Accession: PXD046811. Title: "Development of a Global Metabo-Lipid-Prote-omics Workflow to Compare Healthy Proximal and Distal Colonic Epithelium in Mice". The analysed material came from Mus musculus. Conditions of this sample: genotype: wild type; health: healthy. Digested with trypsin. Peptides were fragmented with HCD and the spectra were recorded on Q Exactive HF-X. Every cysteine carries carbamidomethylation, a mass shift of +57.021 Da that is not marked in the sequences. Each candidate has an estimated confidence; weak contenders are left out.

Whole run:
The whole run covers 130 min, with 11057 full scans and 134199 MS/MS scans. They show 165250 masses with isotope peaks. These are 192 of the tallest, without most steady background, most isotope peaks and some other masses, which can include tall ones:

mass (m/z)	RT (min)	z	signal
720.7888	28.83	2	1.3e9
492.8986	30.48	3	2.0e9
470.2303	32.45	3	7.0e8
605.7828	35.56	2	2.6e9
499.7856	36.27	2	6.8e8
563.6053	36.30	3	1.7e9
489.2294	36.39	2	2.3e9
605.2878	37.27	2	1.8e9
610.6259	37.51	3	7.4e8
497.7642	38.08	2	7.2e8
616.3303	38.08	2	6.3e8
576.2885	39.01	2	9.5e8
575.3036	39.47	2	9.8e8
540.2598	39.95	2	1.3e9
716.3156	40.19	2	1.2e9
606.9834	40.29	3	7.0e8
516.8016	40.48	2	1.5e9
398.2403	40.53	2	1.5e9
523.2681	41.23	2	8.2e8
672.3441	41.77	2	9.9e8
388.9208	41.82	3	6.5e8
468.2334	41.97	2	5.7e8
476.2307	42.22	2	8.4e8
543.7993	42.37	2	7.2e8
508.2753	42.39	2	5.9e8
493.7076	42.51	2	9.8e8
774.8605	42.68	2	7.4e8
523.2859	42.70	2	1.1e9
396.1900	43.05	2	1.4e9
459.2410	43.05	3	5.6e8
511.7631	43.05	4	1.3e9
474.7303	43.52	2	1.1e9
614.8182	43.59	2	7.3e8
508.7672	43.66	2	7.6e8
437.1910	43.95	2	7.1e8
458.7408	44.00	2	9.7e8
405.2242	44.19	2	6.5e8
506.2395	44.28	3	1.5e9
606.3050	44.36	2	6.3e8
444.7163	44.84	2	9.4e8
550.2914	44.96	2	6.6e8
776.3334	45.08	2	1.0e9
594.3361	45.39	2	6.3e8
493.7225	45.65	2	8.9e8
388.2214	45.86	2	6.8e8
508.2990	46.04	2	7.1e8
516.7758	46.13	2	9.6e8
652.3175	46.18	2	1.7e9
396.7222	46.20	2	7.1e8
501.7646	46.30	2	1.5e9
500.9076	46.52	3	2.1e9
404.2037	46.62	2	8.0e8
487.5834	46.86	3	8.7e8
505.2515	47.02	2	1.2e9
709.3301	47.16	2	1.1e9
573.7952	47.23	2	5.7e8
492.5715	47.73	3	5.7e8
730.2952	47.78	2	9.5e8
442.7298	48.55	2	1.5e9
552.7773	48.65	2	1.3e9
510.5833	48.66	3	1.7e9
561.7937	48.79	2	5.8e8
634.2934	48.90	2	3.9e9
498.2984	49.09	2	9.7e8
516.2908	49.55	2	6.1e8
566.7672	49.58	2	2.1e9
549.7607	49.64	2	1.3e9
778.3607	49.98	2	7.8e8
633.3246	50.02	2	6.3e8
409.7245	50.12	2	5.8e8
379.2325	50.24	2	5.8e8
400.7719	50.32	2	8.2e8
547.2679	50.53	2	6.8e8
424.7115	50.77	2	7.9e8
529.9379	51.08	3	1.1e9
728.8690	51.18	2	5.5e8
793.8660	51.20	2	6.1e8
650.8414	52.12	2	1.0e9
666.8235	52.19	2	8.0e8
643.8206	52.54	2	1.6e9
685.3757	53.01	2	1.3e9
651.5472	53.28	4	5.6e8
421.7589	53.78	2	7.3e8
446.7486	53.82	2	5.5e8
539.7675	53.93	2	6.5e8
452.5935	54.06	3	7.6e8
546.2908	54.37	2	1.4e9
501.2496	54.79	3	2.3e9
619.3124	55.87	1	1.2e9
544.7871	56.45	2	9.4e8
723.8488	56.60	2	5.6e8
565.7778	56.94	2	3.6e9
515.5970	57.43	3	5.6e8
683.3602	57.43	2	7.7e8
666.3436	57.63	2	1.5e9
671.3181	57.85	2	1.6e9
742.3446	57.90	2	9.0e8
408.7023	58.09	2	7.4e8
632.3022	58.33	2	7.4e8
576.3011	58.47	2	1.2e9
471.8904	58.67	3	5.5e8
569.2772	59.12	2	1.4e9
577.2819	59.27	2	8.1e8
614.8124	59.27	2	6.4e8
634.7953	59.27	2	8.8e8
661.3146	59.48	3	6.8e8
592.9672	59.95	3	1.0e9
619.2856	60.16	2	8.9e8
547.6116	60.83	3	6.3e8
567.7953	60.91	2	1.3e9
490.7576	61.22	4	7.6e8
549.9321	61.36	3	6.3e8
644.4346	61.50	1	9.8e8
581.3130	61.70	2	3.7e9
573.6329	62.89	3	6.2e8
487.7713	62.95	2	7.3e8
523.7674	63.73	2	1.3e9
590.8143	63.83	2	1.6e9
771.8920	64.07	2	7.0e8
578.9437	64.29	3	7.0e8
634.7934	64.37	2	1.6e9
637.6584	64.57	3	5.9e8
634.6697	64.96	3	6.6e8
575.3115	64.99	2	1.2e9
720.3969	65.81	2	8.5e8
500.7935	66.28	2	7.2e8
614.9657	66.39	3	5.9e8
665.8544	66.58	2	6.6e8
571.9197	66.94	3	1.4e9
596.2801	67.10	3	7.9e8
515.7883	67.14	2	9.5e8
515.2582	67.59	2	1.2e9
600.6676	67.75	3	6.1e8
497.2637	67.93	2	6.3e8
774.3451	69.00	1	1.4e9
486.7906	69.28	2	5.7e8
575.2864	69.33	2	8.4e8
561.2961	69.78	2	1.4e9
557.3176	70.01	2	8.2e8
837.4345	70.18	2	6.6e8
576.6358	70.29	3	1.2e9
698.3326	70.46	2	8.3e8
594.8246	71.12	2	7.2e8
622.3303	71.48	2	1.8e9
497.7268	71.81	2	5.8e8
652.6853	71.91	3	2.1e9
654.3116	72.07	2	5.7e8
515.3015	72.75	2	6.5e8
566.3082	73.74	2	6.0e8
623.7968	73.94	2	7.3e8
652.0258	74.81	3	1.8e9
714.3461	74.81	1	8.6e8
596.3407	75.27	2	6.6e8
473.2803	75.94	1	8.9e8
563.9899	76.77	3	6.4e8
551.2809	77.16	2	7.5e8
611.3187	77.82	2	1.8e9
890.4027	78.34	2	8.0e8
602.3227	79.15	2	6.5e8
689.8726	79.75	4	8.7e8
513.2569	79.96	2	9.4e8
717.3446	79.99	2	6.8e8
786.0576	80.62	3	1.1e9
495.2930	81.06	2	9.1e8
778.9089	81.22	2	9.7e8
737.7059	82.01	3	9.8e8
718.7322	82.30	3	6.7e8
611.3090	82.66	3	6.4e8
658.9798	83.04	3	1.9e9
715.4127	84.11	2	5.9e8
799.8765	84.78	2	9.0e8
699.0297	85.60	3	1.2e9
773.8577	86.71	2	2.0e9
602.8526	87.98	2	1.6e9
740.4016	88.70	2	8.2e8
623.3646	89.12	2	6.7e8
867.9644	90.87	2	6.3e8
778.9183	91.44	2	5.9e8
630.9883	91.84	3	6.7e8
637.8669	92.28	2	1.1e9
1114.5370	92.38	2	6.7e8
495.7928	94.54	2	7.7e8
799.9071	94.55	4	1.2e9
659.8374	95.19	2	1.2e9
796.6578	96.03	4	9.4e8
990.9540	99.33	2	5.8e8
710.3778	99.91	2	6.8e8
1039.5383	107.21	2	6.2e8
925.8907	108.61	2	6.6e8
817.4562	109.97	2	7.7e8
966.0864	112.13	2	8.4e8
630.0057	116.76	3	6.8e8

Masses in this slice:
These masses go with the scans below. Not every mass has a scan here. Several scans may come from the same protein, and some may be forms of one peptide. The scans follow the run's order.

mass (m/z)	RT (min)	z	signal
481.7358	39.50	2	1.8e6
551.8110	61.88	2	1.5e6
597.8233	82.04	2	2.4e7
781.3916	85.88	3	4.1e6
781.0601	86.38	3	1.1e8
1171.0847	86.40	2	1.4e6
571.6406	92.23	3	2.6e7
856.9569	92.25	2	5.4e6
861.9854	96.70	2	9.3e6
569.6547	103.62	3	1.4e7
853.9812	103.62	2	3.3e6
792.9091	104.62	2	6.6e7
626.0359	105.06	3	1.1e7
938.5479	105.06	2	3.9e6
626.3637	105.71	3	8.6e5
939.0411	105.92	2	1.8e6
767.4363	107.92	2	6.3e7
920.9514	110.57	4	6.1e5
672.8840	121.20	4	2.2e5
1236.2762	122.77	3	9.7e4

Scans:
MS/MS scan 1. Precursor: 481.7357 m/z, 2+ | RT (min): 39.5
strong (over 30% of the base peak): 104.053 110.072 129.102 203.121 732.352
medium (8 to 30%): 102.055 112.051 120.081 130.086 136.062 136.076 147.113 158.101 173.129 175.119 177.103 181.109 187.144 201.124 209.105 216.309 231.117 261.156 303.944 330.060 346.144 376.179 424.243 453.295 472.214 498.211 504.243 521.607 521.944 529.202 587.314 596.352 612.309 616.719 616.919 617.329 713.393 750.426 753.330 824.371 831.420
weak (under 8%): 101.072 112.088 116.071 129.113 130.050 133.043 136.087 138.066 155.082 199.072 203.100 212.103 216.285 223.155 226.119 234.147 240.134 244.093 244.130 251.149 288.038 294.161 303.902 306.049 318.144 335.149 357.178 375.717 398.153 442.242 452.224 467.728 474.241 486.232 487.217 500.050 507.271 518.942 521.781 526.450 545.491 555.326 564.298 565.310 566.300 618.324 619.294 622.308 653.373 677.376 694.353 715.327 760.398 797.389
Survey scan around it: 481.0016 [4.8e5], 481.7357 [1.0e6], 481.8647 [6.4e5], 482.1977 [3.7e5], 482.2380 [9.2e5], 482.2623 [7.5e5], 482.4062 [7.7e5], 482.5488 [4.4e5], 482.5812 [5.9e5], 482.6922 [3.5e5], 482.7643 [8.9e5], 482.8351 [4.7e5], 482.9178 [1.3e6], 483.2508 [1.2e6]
Candidate sequences:
1. MVDLQN(+0.98)NK	95%
Interpreted peaks: a2 = 203.12 | y1-H2O = 129.10 | y6 = 732.35 | imm. M = 104.05 | y7 = 831.42 | y2 = 261.16 | b2 = 231.12 | y5 = 617.33 | y3 = 376.18 | y1 = 147.11 | y1-NH3 = 130.09 | b3 = 346.14 | y4 = 504.24 | y4-NH3 = 487.22 | a3 = 318.14 | y2-NH3 = 244.13 | int DLQ = 357.18 | imm. Q = 101.07 | y6-NH3 = 715.33 | y4-H2O = 486.23

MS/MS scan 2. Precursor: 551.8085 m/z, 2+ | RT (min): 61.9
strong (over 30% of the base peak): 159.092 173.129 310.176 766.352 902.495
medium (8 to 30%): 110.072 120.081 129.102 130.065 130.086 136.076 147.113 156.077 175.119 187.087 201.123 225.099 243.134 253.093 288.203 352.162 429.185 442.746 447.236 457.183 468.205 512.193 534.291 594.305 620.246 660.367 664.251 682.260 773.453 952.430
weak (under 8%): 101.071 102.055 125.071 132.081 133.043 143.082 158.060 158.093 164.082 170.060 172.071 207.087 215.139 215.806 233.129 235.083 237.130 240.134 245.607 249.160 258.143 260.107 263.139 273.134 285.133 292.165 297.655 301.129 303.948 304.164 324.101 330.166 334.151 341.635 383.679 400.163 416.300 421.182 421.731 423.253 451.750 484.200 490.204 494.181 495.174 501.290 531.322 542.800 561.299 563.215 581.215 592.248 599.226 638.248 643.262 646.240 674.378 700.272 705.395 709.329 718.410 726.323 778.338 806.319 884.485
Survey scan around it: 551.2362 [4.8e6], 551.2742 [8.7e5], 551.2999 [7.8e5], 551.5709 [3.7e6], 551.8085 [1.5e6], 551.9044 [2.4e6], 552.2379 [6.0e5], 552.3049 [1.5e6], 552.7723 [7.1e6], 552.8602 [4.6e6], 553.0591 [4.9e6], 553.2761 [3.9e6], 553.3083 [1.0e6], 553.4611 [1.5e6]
Candidate sequences:
1. TVELEDLKR	98%
Interpreted peaks: a2 = 173.13 | y7 = 902.50 | b2 = 201.12 | y6 = 773.45 | y1 = 175.12 | y5 = 660.37 | y7-H2O++ = 442.75 | b3 = 330.17 | y7++ = 451.75 | y7-H2O = 884.49 | y3 = 416.30 | y4 = 531.32 | imm. E = 102.06 | y8++ = 501.29 | y1-NH3 = 158.09 | precursor-H2O++ = 542.80

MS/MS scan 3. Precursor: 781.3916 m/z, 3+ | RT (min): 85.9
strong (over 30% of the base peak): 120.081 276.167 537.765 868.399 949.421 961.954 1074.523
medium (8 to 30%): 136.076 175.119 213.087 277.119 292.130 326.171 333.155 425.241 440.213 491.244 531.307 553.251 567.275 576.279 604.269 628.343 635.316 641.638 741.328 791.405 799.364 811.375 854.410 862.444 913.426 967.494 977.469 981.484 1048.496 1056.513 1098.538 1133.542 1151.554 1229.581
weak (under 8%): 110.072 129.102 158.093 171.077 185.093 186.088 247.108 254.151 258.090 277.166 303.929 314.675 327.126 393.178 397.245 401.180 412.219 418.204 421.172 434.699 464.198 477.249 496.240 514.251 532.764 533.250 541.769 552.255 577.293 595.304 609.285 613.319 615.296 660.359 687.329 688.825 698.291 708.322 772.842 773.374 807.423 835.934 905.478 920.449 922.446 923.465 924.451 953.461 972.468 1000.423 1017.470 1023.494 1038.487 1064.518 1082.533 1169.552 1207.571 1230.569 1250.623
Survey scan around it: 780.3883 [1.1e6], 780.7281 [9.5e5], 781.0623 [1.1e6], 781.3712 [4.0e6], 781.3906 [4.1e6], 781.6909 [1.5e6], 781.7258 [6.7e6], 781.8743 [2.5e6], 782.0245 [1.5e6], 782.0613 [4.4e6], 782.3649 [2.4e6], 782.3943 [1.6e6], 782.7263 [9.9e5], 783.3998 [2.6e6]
Candidate sequences:
1. VVHCSDLGLTSVPN(+0.98)NIPFDTR	98%
Interpreted peaks: y9 = 1074.52 | imm. F = 120.08 | y2 = 276.17 | y9++ = 537.77 | b8 = 868.40 | y5 = 635.32 | y1 = 175.12 | y7 = 862.44 | b9 = 981.48 | b9++ = 491.24 | b11-H2O = 1151.55 | b11-H2O++ = 576.28 | int PN(+0.98)NI = 440.21 | int PN(+0.98) = 213.09 | y9-H2O = 1056.51 | y8 = 977.47 | b7 = 811.38 | b10-H2O++ = 532.76 | b12-H2O = 1250.62 | b10++ = 541.77 | b10 = 1082.53 | imm. H = 110.07 | y1-NH3 = 158.09 | b6 = 698.29 | int PN(+0.98)-CO = 185.09 | b10-H2O = 1064.52 | b8++ = 434.70

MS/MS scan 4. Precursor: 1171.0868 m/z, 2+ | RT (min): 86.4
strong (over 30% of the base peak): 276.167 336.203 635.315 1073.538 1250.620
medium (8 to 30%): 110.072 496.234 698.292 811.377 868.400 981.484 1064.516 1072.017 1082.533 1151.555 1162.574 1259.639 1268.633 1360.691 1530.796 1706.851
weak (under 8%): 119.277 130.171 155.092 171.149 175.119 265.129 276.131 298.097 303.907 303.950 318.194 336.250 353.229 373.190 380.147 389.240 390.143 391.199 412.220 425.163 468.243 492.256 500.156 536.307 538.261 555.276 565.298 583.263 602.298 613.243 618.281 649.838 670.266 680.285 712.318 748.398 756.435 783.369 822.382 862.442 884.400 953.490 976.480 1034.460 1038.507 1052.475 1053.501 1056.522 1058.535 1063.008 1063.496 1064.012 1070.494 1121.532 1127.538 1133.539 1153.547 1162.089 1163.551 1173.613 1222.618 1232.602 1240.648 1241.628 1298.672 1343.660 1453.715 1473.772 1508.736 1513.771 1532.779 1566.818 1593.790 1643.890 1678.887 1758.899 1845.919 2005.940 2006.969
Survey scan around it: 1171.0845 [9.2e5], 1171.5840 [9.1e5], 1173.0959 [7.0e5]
Relative to scan 3, the neutral mass is about 0.99 Da lighter. Shared peaks include scan 3's b7, b8, b9, b10, y1, y2, y5 and y7. Moved by the same mass: that scan's y8 to 976.48, y9 to 1073.54.
Candidate sequences:
1. VVHCSDLGLTSVPNNIPFDTR	99%
Interpreted peaks: y9 = 1073.54 | y5 = 635.32 | y2 = 276.17 | b3 = 336.20 | b12-H2O = 1250.62 | y19++ = 1072.02 | b6 = 698.29 | b7 = 811.38 | y12 = 1360.69 | b9 = 981.48 | b12 = 1268.63 | b8 = 868.40 | y14 = 1530.80 | precursor-NH3++ = 1162.57 | y11 = 1259.64 | imm. H = 110.07 | b10 = 1082.53 | b4 = 496.23 | b16 = 1706.85 | b10-H2O = 1064.52 | b11-H2O = 1151.56 | precursor-H2O++ = 1162.09 | y1 = 175.12 | int HC = 298.10 | int HCSD = 500.16 | y15 = 1643.89 | y6 = 748.40 | a9 = 953.49 | b5 = 583.26 | y13 = 1473.77 | y19-NH3++ = 1063.50 | y9-NH3 = 1056.52 | y3 = 391.20 | a4 = 468.24 | y7 = 862.44 | y5-NH3 = 618.28 | b3-H2O = 318.19 | y8 = 976.48 | y17 = 1845.92 | y4 = 538.26 | y16 = 1758.90 | b6-H2O = 680.29 | y19-H2O++ = 1063.01 | a2 = 171.15 | y14-NH3 = 1513.77 | y11-H2O = 1241.63 | y12-NH3 = 1343.66

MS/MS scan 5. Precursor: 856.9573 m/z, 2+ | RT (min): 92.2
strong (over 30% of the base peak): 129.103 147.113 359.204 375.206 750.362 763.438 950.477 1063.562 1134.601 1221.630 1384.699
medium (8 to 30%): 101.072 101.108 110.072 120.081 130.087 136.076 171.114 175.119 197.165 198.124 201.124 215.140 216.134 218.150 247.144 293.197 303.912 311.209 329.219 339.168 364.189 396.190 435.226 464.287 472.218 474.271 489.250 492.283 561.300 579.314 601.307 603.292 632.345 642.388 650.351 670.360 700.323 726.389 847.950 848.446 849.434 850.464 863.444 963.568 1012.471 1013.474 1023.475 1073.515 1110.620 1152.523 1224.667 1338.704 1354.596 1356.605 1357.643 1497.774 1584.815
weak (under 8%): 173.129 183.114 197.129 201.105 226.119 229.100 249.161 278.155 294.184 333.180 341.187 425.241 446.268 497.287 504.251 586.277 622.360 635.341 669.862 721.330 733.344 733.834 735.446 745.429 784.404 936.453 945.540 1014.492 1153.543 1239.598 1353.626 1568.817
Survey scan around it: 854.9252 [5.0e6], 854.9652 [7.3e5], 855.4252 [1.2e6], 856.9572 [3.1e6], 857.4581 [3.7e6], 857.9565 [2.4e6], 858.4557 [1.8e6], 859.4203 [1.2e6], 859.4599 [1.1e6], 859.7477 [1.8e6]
Candidate sequences:
1. KSLYSAISLFNNPMK	99%
Interpreted peaks: y1-H2O = 129.10 | y8 = 950.48 | y3 = 375.21 | y11 = 1221.63 | y9 = 1063.56 | y6 = 750.36 | y12 = 1384.70 | y1 = 147.11 | b7 = 763.44 | y10 = 1134.60 | b6 = 650.35 | precursor-NH3++ = 848.45 | b4 = 492.28 | y13 = 1497.77 | imm. F = 120.08 | y14 = 1584.82 | imm. Y = 136.08 | y5 = 603.29 | int SL = 201.12 | y7 = 863.44 | b2 = 216.13 | precursor-H2O++ = 847.95 | b3 = 329.22 | y4 = 489.25 | b12 = 1338.70 | b2-H2O = 198.12 | b5 = 579.31 | y1-NH3 = 130.09 | a4 = 464.29 | b8 = 850.46 | b3-H2O = 311.21 | a1 = 101.11 | b10 = 1110.62 | y4-NH3 = 472.22 | b11 = 1224.67 | b4-H2O = 474.27 | b5-H2O = 561.30 | int LYSA = 435.23 | b12++ isotope = 670.36 | int SLY = 364.19 | b6-H2O = 632.35 | b7-H2O = 745.43 | b12++ = 669.86 | int PM = 229.10 | y2 = 278.16 | int SL-CO = 173.13 | int PM-CO = 201.11 | int SL-H2O = 183.11 | a6 = 622.36 | y14-NH3++ = 784.40 | b9-H2O = 945.54 | a7 = 735.45

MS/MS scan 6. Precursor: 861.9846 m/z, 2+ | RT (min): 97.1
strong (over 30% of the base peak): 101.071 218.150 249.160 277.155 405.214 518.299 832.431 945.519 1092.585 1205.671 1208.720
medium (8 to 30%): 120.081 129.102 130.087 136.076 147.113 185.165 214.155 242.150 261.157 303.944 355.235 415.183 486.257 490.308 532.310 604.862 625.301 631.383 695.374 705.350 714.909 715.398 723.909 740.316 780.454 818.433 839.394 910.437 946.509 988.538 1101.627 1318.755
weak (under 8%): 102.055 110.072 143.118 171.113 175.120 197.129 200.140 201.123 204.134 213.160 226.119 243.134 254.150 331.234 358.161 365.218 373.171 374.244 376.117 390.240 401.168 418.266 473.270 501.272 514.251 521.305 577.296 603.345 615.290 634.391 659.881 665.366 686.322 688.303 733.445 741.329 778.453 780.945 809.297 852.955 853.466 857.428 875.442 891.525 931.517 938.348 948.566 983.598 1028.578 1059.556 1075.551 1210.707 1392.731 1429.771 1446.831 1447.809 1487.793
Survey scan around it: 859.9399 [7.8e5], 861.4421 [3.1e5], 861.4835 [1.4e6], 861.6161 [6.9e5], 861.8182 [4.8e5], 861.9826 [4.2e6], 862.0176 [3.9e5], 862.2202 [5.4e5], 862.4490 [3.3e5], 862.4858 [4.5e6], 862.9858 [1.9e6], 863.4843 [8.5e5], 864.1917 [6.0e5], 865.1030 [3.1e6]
Candidate sequences:
1. YLQIIFLHYNSIAK	99%
Interpreted peaks: b3 = 405.21 | y9 = 1092.59 | y10 = 1205.67 | y7 = 832.43 | a2 = 249.16 | imm. Q = 101.07 | b4 = 518.30 | b2 = 277.16 | y8 = 945.52 | y2 = 218.15 | imm. Y = 136.08 | y11 = 1318.76 | y6 = 695.37 | y12-NH3++ = 715.40 | y1 = 147.11 | int LQ = 242.15 | y12++ = 723.91 | y1-H2O = 129.10 | imm. F = 120.08 | int LQI = 355.24 | int LQ-CO = 214.16 | y5 = 532.31 | y13++ = 780.45 | y1-NH3 = 130.09 | y12-H2O++ = 714.91 | b5 = 631.38 | int IIF = 374.24 | imm. H = 110.07 | y10++ = 603.35 | b6 = 778.45 | y11++ = 659.88 | y2-H2O = 200.14 | precursor-NH3++ = 853.47 | b11 = 1392.73 | y4 = 418.27 | y2-NH3 = 201.12 | y3 = 331.23 | y9-NH3 = 1075.55 | b12-H2O = 1487.79 | b4-NH3 = 501.27
Probable second peptide in the scan: IEDGVPQHLVLFLGGK, 2+, precursor 861.49. Ions: y2 = 204.13 | b2 = 243.13 | y3 = 261.16 | b3 = 358.16 | b4 = 415.18 | b5 = 514.25 | y6 = 634.39 | y11 = 1208.72

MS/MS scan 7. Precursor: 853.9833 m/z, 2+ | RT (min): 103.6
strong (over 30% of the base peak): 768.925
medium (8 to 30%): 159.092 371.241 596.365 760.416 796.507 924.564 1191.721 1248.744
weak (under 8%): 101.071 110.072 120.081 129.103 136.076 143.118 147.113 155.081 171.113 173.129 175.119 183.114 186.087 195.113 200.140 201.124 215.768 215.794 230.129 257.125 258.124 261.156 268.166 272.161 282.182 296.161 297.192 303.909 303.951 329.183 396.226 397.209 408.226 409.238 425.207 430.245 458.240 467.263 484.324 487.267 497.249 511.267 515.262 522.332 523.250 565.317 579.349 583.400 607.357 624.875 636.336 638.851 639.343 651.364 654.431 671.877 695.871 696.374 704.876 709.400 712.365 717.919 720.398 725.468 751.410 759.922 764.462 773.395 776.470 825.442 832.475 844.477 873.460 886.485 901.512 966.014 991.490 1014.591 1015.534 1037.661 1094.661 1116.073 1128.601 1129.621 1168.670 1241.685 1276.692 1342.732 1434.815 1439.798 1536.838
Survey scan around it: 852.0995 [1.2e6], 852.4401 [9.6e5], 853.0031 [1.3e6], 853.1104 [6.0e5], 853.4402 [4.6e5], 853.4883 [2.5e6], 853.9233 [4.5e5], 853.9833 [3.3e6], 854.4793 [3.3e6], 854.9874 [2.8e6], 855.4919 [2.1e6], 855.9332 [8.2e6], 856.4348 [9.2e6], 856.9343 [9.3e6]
Candidate sequences:
1. GLPPTLLELHLDFNK	90%
Interpreted peaks: y13++ = 768.93 | y13-NH3++ = 760.42 | y12++ = 720.40 | y12 = 1439.80 | y13-H2O++ = 759.92 | y3 = 408.23 | y1-H2O = 129.10 | a2 = 143.12 | y2 = 261.16 | imm. F = 120.08 | y9 = 1128.60 | y6 = 773.40 | y4 = 523.25 | y8 = 1015.53 | int PPT = 296.16 | b3 = 268.17 | imm. H = 110.07 | y7 = 886.49 | y5 = 636.34 | b2 = 171.11 | int PPTLL = 522.33 | y1 = 147.11 | y13 = 1536.84 | y11 = 1342.73 | y10 = 1241.69 | b6 = 579.35 | y11++ = 671.88 | int PP = 195.11
Probable second peptide in the scan: SLAWGPGLQAAAVLPVR, 2+, precursor 853.49. Ions: y1 = 175.12 | b2 = 201.12 | b3 = 272.16 | y3 = 371.24 | b4 = 458.24 | y4 = 484.32 | b5 = 515.26 | y6 = 654.43 | y7 = 725.47 | y8 = 796.51 | y9 = 924.56 | y12 = 1191.72 | y13 = 1248.74 | y14 = 1434.82

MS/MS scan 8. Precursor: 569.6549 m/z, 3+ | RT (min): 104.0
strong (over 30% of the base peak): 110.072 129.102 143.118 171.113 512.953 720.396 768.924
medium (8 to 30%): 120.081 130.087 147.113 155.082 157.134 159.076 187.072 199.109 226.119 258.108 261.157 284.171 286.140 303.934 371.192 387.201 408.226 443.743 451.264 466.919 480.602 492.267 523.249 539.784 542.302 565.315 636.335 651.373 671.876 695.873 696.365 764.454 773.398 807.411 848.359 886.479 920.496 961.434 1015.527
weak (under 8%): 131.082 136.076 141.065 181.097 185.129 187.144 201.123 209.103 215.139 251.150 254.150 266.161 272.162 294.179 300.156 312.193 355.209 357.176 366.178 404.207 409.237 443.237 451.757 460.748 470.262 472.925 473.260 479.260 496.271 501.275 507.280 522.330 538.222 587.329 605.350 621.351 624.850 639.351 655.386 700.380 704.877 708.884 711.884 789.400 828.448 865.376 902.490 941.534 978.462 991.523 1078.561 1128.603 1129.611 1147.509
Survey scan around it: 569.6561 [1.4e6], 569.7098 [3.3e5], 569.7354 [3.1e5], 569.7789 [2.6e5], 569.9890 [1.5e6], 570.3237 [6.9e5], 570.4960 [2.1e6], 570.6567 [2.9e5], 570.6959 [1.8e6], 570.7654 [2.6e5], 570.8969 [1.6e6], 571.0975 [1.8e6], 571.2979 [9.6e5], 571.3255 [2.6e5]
The same neutral mass as scan 7, at another charge and at about the same time. Recurring here: that scan's y5, y6, y7, y8, y9, y11++, y12++ and y13++.
Candidate sequences:
1. GLPPTLLELHLDFNK	99%
Interpreted peaks: y13+++ = 512.95 | a2 = 143.12 | y12++ = 720.40 | y1-H2O = 129.10 | b2 = 171.11 | imm. H = 110.07 | y13++ = 768.92 | y12+++ = 480.60 | y1 = 147.11 | y5 = 636.34 | int PPTLLE = 651.37 | y3 = 408.23 | y4 = 523.25 | y7++ = 443.74 | y1-NH3 = 130.09 | y6 = 773.40 | y11++ = 671.88 | y6++ = 387.20 | y2 = 261.16 | y8 = 1015.53 | imm. F = 120.08 | y7 = 886.48 | y10++ = 621.35 | y9 isotope = 1129.61 | int PTL-H2O = 294.18 | y9 = 1128.60 | int PTL = 312.19 | int HLD = 366.18 | int LHLD = 479.26 | y2++ = 131.08 | int PPTLL = 522.33 | y12-NH3++ = 711.88

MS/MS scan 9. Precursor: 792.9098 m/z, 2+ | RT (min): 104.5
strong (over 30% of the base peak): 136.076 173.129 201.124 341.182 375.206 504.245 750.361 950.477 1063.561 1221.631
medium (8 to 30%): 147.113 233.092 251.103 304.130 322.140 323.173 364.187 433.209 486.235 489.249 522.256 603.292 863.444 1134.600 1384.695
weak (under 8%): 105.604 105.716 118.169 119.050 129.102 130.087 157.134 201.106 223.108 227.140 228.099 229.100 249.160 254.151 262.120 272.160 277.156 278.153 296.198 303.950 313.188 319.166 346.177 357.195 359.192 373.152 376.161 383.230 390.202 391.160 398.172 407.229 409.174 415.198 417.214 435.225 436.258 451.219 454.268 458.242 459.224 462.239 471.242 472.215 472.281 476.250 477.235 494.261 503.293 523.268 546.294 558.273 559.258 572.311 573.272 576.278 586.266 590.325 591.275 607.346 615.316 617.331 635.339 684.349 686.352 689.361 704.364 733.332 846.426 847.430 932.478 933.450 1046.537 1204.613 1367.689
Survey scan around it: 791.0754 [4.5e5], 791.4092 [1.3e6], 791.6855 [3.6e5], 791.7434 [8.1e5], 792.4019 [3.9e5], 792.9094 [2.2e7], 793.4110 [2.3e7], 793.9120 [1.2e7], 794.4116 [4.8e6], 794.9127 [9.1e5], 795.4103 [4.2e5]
Against scan 5, this peptide measures about 128.10 Da lighter. Recurring here: that scan's y5, y6, y7, y8, y9, y10, y11 and y12. Moved by the same mass: that scan's b3 to 201.12 (b2 here), b4 to 364.19 (b3 here), b5 to 451.22 (b4 here), b6 to 522.26 (b5 here), b7 to 635.34 (b6 here).
Candidate sequences:
1. SLYSAISLFNNPMK	99%
Interpreted peaks: y8 = 950.48 | imm. Y = 136.08 | a2 = 173.13 | y9 = 1063.56 | b2 = 201.12 | y3 = 375.21 | y6 = 750.36 | b5-H2O = 504.25 | y11 = 1221.63 | y7 = 863.44 | int YSA-H2O = 304.13 | y10 = 1134.60 | y5 = 603.29 | b3 = 364.19 | y4 = 489.25 | b5 = 522.26 | int YS = 251.10 | b4-H2O = 433.21 | y12 = 1384.70 | int YS-H2O = 233.09 | int YSA = 322.14 | y1 = 147.11 | b4 = 451.22 | int YS-CO = 223.11 | b6-H2O = 617.33 | y2 = 278.15 | b3-H2O = 346.18 | int SAIS = 359.19 | y8-NH3 = 933.45 | a5 = 494.26 | y5-NH3 = 586.27 | int LYSA = 435.23 | int SAI = 272.16 | b6 = 635.34 | int PM = 229.10 | y1-H2O = 129.10 | y3-H2O = 357.20 | y6-NH3 = 733.33 | y9-NH3 = 1046.54 | int SAI-H2O = 254.15 | a6 = 607.35 | int LY-CO = 249.16 | int LY = 277.16 | y11-NH3 = 1204.61 | b7-H2O = 704.36 | int PM-CO = 201.11 | y1-NH3 = 130.09 | int FNN = 376.16 | int FN = 262.12 | y4-H2O = 471.24 | y7-NH3 = 846.43 | int SLFN = 462.24

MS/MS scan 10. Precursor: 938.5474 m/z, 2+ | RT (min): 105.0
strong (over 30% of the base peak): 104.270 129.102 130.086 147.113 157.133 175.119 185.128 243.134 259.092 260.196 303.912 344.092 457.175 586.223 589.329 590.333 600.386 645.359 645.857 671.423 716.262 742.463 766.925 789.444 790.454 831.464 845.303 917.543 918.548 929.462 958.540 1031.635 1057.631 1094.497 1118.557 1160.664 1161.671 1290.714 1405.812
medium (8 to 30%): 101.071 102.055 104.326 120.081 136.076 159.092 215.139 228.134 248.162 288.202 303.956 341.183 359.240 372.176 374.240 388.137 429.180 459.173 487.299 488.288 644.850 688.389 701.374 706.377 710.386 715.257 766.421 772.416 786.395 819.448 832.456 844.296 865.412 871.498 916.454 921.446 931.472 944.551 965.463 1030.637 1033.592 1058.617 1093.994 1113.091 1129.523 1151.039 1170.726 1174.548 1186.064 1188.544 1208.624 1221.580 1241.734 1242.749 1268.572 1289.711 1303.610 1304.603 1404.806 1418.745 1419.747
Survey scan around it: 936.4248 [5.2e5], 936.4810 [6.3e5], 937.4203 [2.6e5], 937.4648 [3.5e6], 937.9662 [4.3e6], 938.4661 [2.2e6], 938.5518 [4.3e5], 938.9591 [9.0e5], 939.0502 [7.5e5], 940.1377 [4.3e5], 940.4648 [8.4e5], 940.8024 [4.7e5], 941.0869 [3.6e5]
Candidate sequences:
1. GLTSLYALILNNNKLTK	90%
Interpreted peaks: y1 = 147.11 | y1-H2O = 129.10 | y7 = 831.46 | y9 = 1057.63 | y1-NH3 = 130.09 | y12 isotope = 1405.81 | y8 = 944.55 | y12 = 1404.81 | b4-H2O = 341.18 | b8 = 819.45 | imm. Y = 136.08 | y11 = 1241.73 | y10 = 1170.73 | y2 = 248.16 | b7 = 706.38

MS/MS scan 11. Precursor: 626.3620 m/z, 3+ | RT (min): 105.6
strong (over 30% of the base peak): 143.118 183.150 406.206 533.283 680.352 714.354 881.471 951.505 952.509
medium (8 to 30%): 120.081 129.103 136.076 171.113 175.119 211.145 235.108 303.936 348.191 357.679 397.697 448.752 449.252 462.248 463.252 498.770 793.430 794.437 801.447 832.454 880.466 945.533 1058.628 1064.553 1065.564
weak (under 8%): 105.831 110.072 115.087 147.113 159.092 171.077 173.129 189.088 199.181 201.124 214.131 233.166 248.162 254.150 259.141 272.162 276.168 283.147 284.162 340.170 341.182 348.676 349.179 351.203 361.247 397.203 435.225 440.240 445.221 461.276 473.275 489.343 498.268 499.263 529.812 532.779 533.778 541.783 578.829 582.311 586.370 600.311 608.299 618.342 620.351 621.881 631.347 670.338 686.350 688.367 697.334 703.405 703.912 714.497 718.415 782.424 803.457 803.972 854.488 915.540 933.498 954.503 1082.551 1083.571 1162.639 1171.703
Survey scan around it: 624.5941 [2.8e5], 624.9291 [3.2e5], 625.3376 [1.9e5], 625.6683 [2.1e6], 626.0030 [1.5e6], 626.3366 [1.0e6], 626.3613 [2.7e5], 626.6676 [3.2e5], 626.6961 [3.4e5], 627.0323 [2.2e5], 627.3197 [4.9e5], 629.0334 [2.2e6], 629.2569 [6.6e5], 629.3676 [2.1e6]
Candidate sequences:
1. GLTSLYALILNN(+0.98)NKLTK	50%
2. GLTSLYALILNNN(+0.98)KLTK	45%
Interpreted peaks (first sequence): a2 = 143.12 | b2 = 171.11 | y8 = 945.53 | y7 = 832.45 | imm. Y = 136.08 | y9 = 1058.63 | b8-H2O = 801.45 | y1-H2O = 129.10 | y12++ isotope = 703.91 | b3 = 272.16 | y12++ = 703.41 | y1 = 147.11 | precursor-H2O+++ = 620.35 | y2 = 248.16 | y14++ = 803.46 | y4 = 489.34 | y11++ = 621.88 | b4-H2O = 341.18 | y3 = 361.25 | y6 = 718.42 | b7-H2O = 688.37 | y8++ = 473.28 | y10 = 1171.70 | b3-H2O = 254.15 | y9++ = 529.81

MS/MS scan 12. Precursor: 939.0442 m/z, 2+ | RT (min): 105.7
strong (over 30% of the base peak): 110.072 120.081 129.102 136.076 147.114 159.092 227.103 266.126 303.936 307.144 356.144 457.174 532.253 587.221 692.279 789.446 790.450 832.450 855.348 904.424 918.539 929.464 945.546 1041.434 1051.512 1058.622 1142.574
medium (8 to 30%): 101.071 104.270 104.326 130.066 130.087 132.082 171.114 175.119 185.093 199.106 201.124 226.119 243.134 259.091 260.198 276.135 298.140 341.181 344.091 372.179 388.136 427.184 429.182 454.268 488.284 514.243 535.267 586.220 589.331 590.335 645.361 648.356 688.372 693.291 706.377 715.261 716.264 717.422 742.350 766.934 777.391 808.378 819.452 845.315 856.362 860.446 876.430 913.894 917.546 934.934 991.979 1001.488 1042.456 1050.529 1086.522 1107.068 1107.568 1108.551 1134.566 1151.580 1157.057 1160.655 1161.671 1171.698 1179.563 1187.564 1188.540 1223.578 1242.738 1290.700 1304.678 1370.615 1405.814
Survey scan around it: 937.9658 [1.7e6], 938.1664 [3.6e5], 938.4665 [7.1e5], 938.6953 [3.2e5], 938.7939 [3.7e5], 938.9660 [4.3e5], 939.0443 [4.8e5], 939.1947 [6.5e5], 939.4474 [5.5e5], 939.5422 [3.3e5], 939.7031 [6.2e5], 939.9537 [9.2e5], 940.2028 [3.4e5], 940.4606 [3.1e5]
Against scan 10, this peptide measures about 0.99 Da heavier. The peaks in common include that scan's b7, b8 and y1. Moved by the same mass: scan 10's y7 to 832.45, y8 to 945.55, y9 to 1058.62, y10 to 1171.70, y11 to 1242.74.
Candidate sequences:
1. GLTSLYALILN(+0.98)NNKLTK	95%
Interpreted peaks: y1-H2O = 129.10 | y1 = 147.11 | imm. Y = 136.08 | y8 = 945.55 | y7 = 832.45 | y9 = 1058.62 | y11 = 1242.74 | y1-NH3 = 130.09 | y6 = 717.42 | y10 = 1171.70 | b2 = 171.11 | y12 = 1405.81 | b8 = 819.45 | b7 = 706.38 | b5-H2O = 454.27 | b11 = 1160.66 | b4-H2O = 341.18 | b7-H2O = 688.37

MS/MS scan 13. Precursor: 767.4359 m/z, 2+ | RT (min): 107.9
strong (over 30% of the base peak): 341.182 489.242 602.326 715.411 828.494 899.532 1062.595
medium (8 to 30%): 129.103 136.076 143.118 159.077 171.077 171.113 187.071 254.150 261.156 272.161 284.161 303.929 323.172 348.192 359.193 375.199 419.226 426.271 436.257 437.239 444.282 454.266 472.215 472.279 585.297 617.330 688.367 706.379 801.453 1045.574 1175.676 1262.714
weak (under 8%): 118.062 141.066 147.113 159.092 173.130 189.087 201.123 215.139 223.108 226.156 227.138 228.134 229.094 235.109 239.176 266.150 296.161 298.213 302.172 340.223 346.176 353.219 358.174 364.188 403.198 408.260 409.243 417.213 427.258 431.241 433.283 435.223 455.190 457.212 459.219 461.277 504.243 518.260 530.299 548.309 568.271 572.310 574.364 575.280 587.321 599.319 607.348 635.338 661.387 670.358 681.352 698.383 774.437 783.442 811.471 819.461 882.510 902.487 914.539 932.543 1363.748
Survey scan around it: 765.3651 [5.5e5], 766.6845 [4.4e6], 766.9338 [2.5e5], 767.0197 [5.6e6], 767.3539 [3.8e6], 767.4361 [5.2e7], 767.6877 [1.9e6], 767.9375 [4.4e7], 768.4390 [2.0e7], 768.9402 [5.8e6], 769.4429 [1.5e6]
Relative to scan 10, the neutral mass is about 342.22 Da lighter. Recurring here: scan 10's b7, b8 and y1. Moved by the same mass: scan 10's y7 to 489.24 (y4 here), y8 to 602.33 (y5 here), y9 to 715.41 (y6 here), y10 to 828.49 (y7 here), y12 to 1062.60 (y9 here).
Candidate sequences:
1. GLTSLYALILNNNK	99%
Interpreted peaks: y9 = 1062.60 | y5 = 602.33 | y8 = 899.53 | y4 = 489.24 | y6 = 715.41 | y7 = 828.49 | b4-H2O = 341.18 | b2 = 171.11 | a2 = 143.12 | b5-H2O = 454.27 | b3 = 272.16 | y3 = 375.20 | y10 = 1175.68 | y11 = 1262.71 | int LTS-H2O = 284.16 | a5 = 444.28 | b4 = 359.19 | y5-NH3 = 585.30 | int TS-H2O = 171.08 | y9-NH3 = 1045.57 | b7-H2O = 688.37 | y4-NH3 = 472.22 | b3-H2O = 254.15 | y2 = 261.16 | imm. Y = 136.08 | b8-H2O = 801.45 | b5 = 472.28 | int LYA = 348.19 | y1-H2O = 129.10 | b6-H2O = 617.33 | b7 = 706.38 | y3-NH3 = 358.17 | b8 = 819.46 | int LYAL = 461.28 | y6-NH3 = 698.38 | y8-NH3 = 882.51 | y7-NH3 = 811.47 | int SLYA = 435.22 | int NN = 229.09 | y12 = 1363.75 | b6 = 635.34 | y1 = 147.11 | int LTS = 302.17 | int TS = 189.09 | int LT = 215.14 | int SL = 201.12 | int SLY = 364.19 | int ALI = 298.21 | a6 = 607.35 | b9-H2O = 914.54 | int SLY-H2O = 346.18 | int SL-CO = 173.13 | int YA = 235.11 | b9 = 932.54 | int LN = 228.13

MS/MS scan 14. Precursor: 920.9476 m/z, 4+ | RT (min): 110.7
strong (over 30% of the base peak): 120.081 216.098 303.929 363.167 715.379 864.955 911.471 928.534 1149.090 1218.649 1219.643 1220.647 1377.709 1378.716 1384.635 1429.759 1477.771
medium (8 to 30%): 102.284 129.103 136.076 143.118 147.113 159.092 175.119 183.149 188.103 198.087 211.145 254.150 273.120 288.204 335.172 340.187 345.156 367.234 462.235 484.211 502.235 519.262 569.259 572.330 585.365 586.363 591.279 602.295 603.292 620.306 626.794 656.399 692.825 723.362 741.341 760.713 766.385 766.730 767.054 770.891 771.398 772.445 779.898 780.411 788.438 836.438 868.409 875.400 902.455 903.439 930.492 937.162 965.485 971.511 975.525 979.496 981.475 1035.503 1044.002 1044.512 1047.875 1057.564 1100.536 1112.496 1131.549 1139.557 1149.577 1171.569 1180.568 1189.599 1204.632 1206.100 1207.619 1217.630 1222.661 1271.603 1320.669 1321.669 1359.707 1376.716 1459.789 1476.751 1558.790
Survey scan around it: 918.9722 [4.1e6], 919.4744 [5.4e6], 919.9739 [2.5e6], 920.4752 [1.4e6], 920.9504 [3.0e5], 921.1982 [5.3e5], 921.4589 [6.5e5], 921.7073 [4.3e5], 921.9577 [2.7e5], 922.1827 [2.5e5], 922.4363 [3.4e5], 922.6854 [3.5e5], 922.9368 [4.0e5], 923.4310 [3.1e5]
Candidate sequences:
1. GMNALHVLEM(+15.99)SANPLENN(+0.98)GIEPGAFEGVTVFHIR	85%
2. GMNALHVLEM(+15.99)SANPLEN(+0.98)NGIEPGAFEGVTVFHIR	15%
Interpreted peaks (first sequence): imm. F = 120.08 | y13++ = 715.38 | y13 = 1429.76 | b13 = 1384.64 | y21++ = 1149.09 | y8 = 928.53 | y16++ = 864.96 | y19++ isotope = 1044.51 | y6 = 772.45 | y18++ = 979.50 | int PLE = 340.19 | y21+++ = 766.39 | y4 = 572.33 | y19++ = 1044.00 | y1 = 175.12 | y10 = 1204.63 | y9 = 1057.56 | b9 = 965.49 | y19-NH3++ = 1035.50 | b8 = 836.44 | y14-NH3++ = 771.40 | b14++ = 741.34 | y14++ = 779.90 | b7 = 723.36 | b13++ = 692.83 | b11-H2O++ = 591.28 | y14-H2O++ = 770.89 | int SAN = 273.12 | y2 = 288.20 | int PLENN(+0.98) = 569.26 | y14 = 1558.79 | y20++ = 1100.54 | b12-H2O++ = 626.79 | y22++ = 1206.10

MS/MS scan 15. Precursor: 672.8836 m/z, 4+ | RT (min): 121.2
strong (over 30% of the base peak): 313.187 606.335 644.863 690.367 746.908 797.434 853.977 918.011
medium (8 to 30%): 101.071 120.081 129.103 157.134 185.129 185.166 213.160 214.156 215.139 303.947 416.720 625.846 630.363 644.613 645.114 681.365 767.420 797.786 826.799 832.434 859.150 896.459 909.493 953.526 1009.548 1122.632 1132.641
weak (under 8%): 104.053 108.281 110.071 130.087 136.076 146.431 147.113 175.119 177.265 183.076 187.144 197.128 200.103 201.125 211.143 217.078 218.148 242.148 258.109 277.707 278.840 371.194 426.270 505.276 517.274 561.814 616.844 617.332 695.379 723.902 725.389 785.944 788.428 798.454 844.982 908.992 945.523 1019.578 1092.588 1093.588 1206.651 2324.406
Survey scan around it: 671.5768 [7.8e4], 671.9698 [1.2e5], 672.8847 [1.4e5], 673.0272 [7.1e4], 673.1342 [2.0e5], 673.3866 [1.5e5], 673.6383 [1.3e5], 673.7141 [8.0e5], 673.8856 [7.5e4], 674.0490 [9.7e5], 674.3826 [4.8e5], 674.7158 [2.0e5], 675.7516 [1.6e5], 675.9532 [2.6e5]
Relative to scan 6, the neutral mass is about 965.55 Da heavier. Shared peaks include that scan's y1, y2, y6, y7, y8, y9 and y12++.
Candidate sequences:
1. IPSGLQELKYLQIIFLHYNSIAK	90%
Interpreted peaks: y22++++ isotope = 644.86 | y22++++ 2nd isotope = 645.11 | imm. Q = 101.07 | y22++++ = 644.61 | y22+++ = 859.15 | y1-H2O = 129.10 | y21+++ = 826.80 | y7 = 832.43 | y7++ = 416.72 | imm. F = 120.08 | y20+++ = 797.79 | imm. H = 110.07 | y6 = 695.38 | b7 = 725.39 | y9 isotope = 1093.59 | y2 = 218.15 | imm. Y = 136.08 | y9 = 1092.59 | y1 = 147.11 | y8 = 945.52 | y1-NH3 = 130.09 | y12++ = 723.90 | b2 = 211.14 | y2-NH3 = 201.13
Probable second peptide in the scan: LAQLTLEQILEHLDNLR, 3+, precursor 673.71. Ions: y1 = 175.12 | b2 = 185.13 | b3 = 313.19 | b4 = 426.27 | y4 = 517.27 | y5 = 630.36 | y6 = 767.42 | y7 = 896.46 | y8 = 1009.55 | y9 = 1122.63

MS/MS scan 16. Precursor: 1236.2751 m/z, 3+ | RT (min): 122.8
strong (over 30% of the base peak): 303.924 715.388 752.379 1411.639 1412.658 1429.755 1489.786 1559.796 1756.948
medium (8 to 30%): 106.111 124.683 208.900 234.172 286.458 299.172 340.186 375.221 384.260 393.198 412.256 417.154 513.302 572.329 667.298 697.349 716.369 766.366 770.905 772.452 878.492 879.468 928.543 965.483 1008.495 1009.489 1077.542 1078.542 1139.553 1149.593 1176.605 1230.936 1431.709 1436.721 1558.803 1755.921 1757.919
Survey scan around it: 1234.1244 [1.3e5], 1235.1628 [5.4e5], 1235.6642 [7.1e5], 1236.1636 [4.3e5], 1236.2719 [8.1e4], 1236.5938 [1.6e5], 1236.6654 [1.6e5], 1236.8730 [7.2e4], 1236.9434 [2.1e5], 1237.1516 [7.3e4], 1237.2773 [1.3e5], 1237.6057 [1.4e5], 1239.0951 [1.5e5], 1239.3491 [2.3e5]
Candidate sequences: unknown

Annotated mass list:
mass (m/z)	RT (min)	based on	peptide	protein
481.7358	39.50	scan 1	MVDLQN(+0.98)NK	Aspn
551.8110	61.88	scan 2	TVELEDLKR	Aspn
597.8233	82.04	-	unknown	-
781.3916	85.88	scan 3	VVHCSDLGLTSVPN(+0.98)NIPFDTR	Aspn
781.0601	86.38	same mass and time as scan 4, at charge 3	VVHCSDLGLTSVPNNIPFDTR	Aspn
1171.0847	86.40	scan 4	VVHCSDLGLTSVPNNIPFDTR	Aspn
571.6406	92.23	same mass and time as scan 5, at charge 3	KSLYSAISLFNNPMK	Aspn
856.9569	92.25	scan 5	KSLYSAISLFNNPMK	Aspn
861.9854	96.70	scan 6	YLQIIFLHYNSIAK	Aspn
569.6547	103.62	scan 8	GLPPTLLELHLDFNK	Aspn
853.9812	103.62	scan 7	GLPPTLLELHLDFNK	Aspn
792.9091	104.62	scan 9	SLYSAISLFNNPMK	Aspn
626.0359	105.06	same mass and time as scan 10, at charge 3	GLTSLYALILNNNKLTK	Aspn
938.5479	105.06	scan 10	GLTSLYALILNNNKLTK	Aspn
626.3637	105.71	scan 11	GLTSLYALILNN(+0.98)NKLTK (site uncertain)	Aspn
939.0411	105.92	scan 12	GLTSLYALILN(+0.98)NNKLTK	Aspn
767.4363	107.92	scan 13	GLTSLYALILNNNK	Aspn
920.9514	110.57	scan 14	GMNALHVLEM(+15.99)SANPLENN(+0.98)GIEPGAFEGVTVFHIR (site uncertain)	Aspn
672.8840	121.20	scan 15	IPSGLQELKYLQIIFLHYNSIAK	Aspn
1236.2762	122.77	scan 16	unknown	-

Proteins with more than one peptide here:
- Scans 1, 2, 3, 4, 5, 6, 7, 8, 9, 10, 11, 12, 13, 14 and 15: 11 peptides of Asporin (Aspn, Q99MQ4). These scans cover residues 78-106, 117-133, 186-219, 231-245, 248-256, 297-319 and 334-348 of its 373 residues.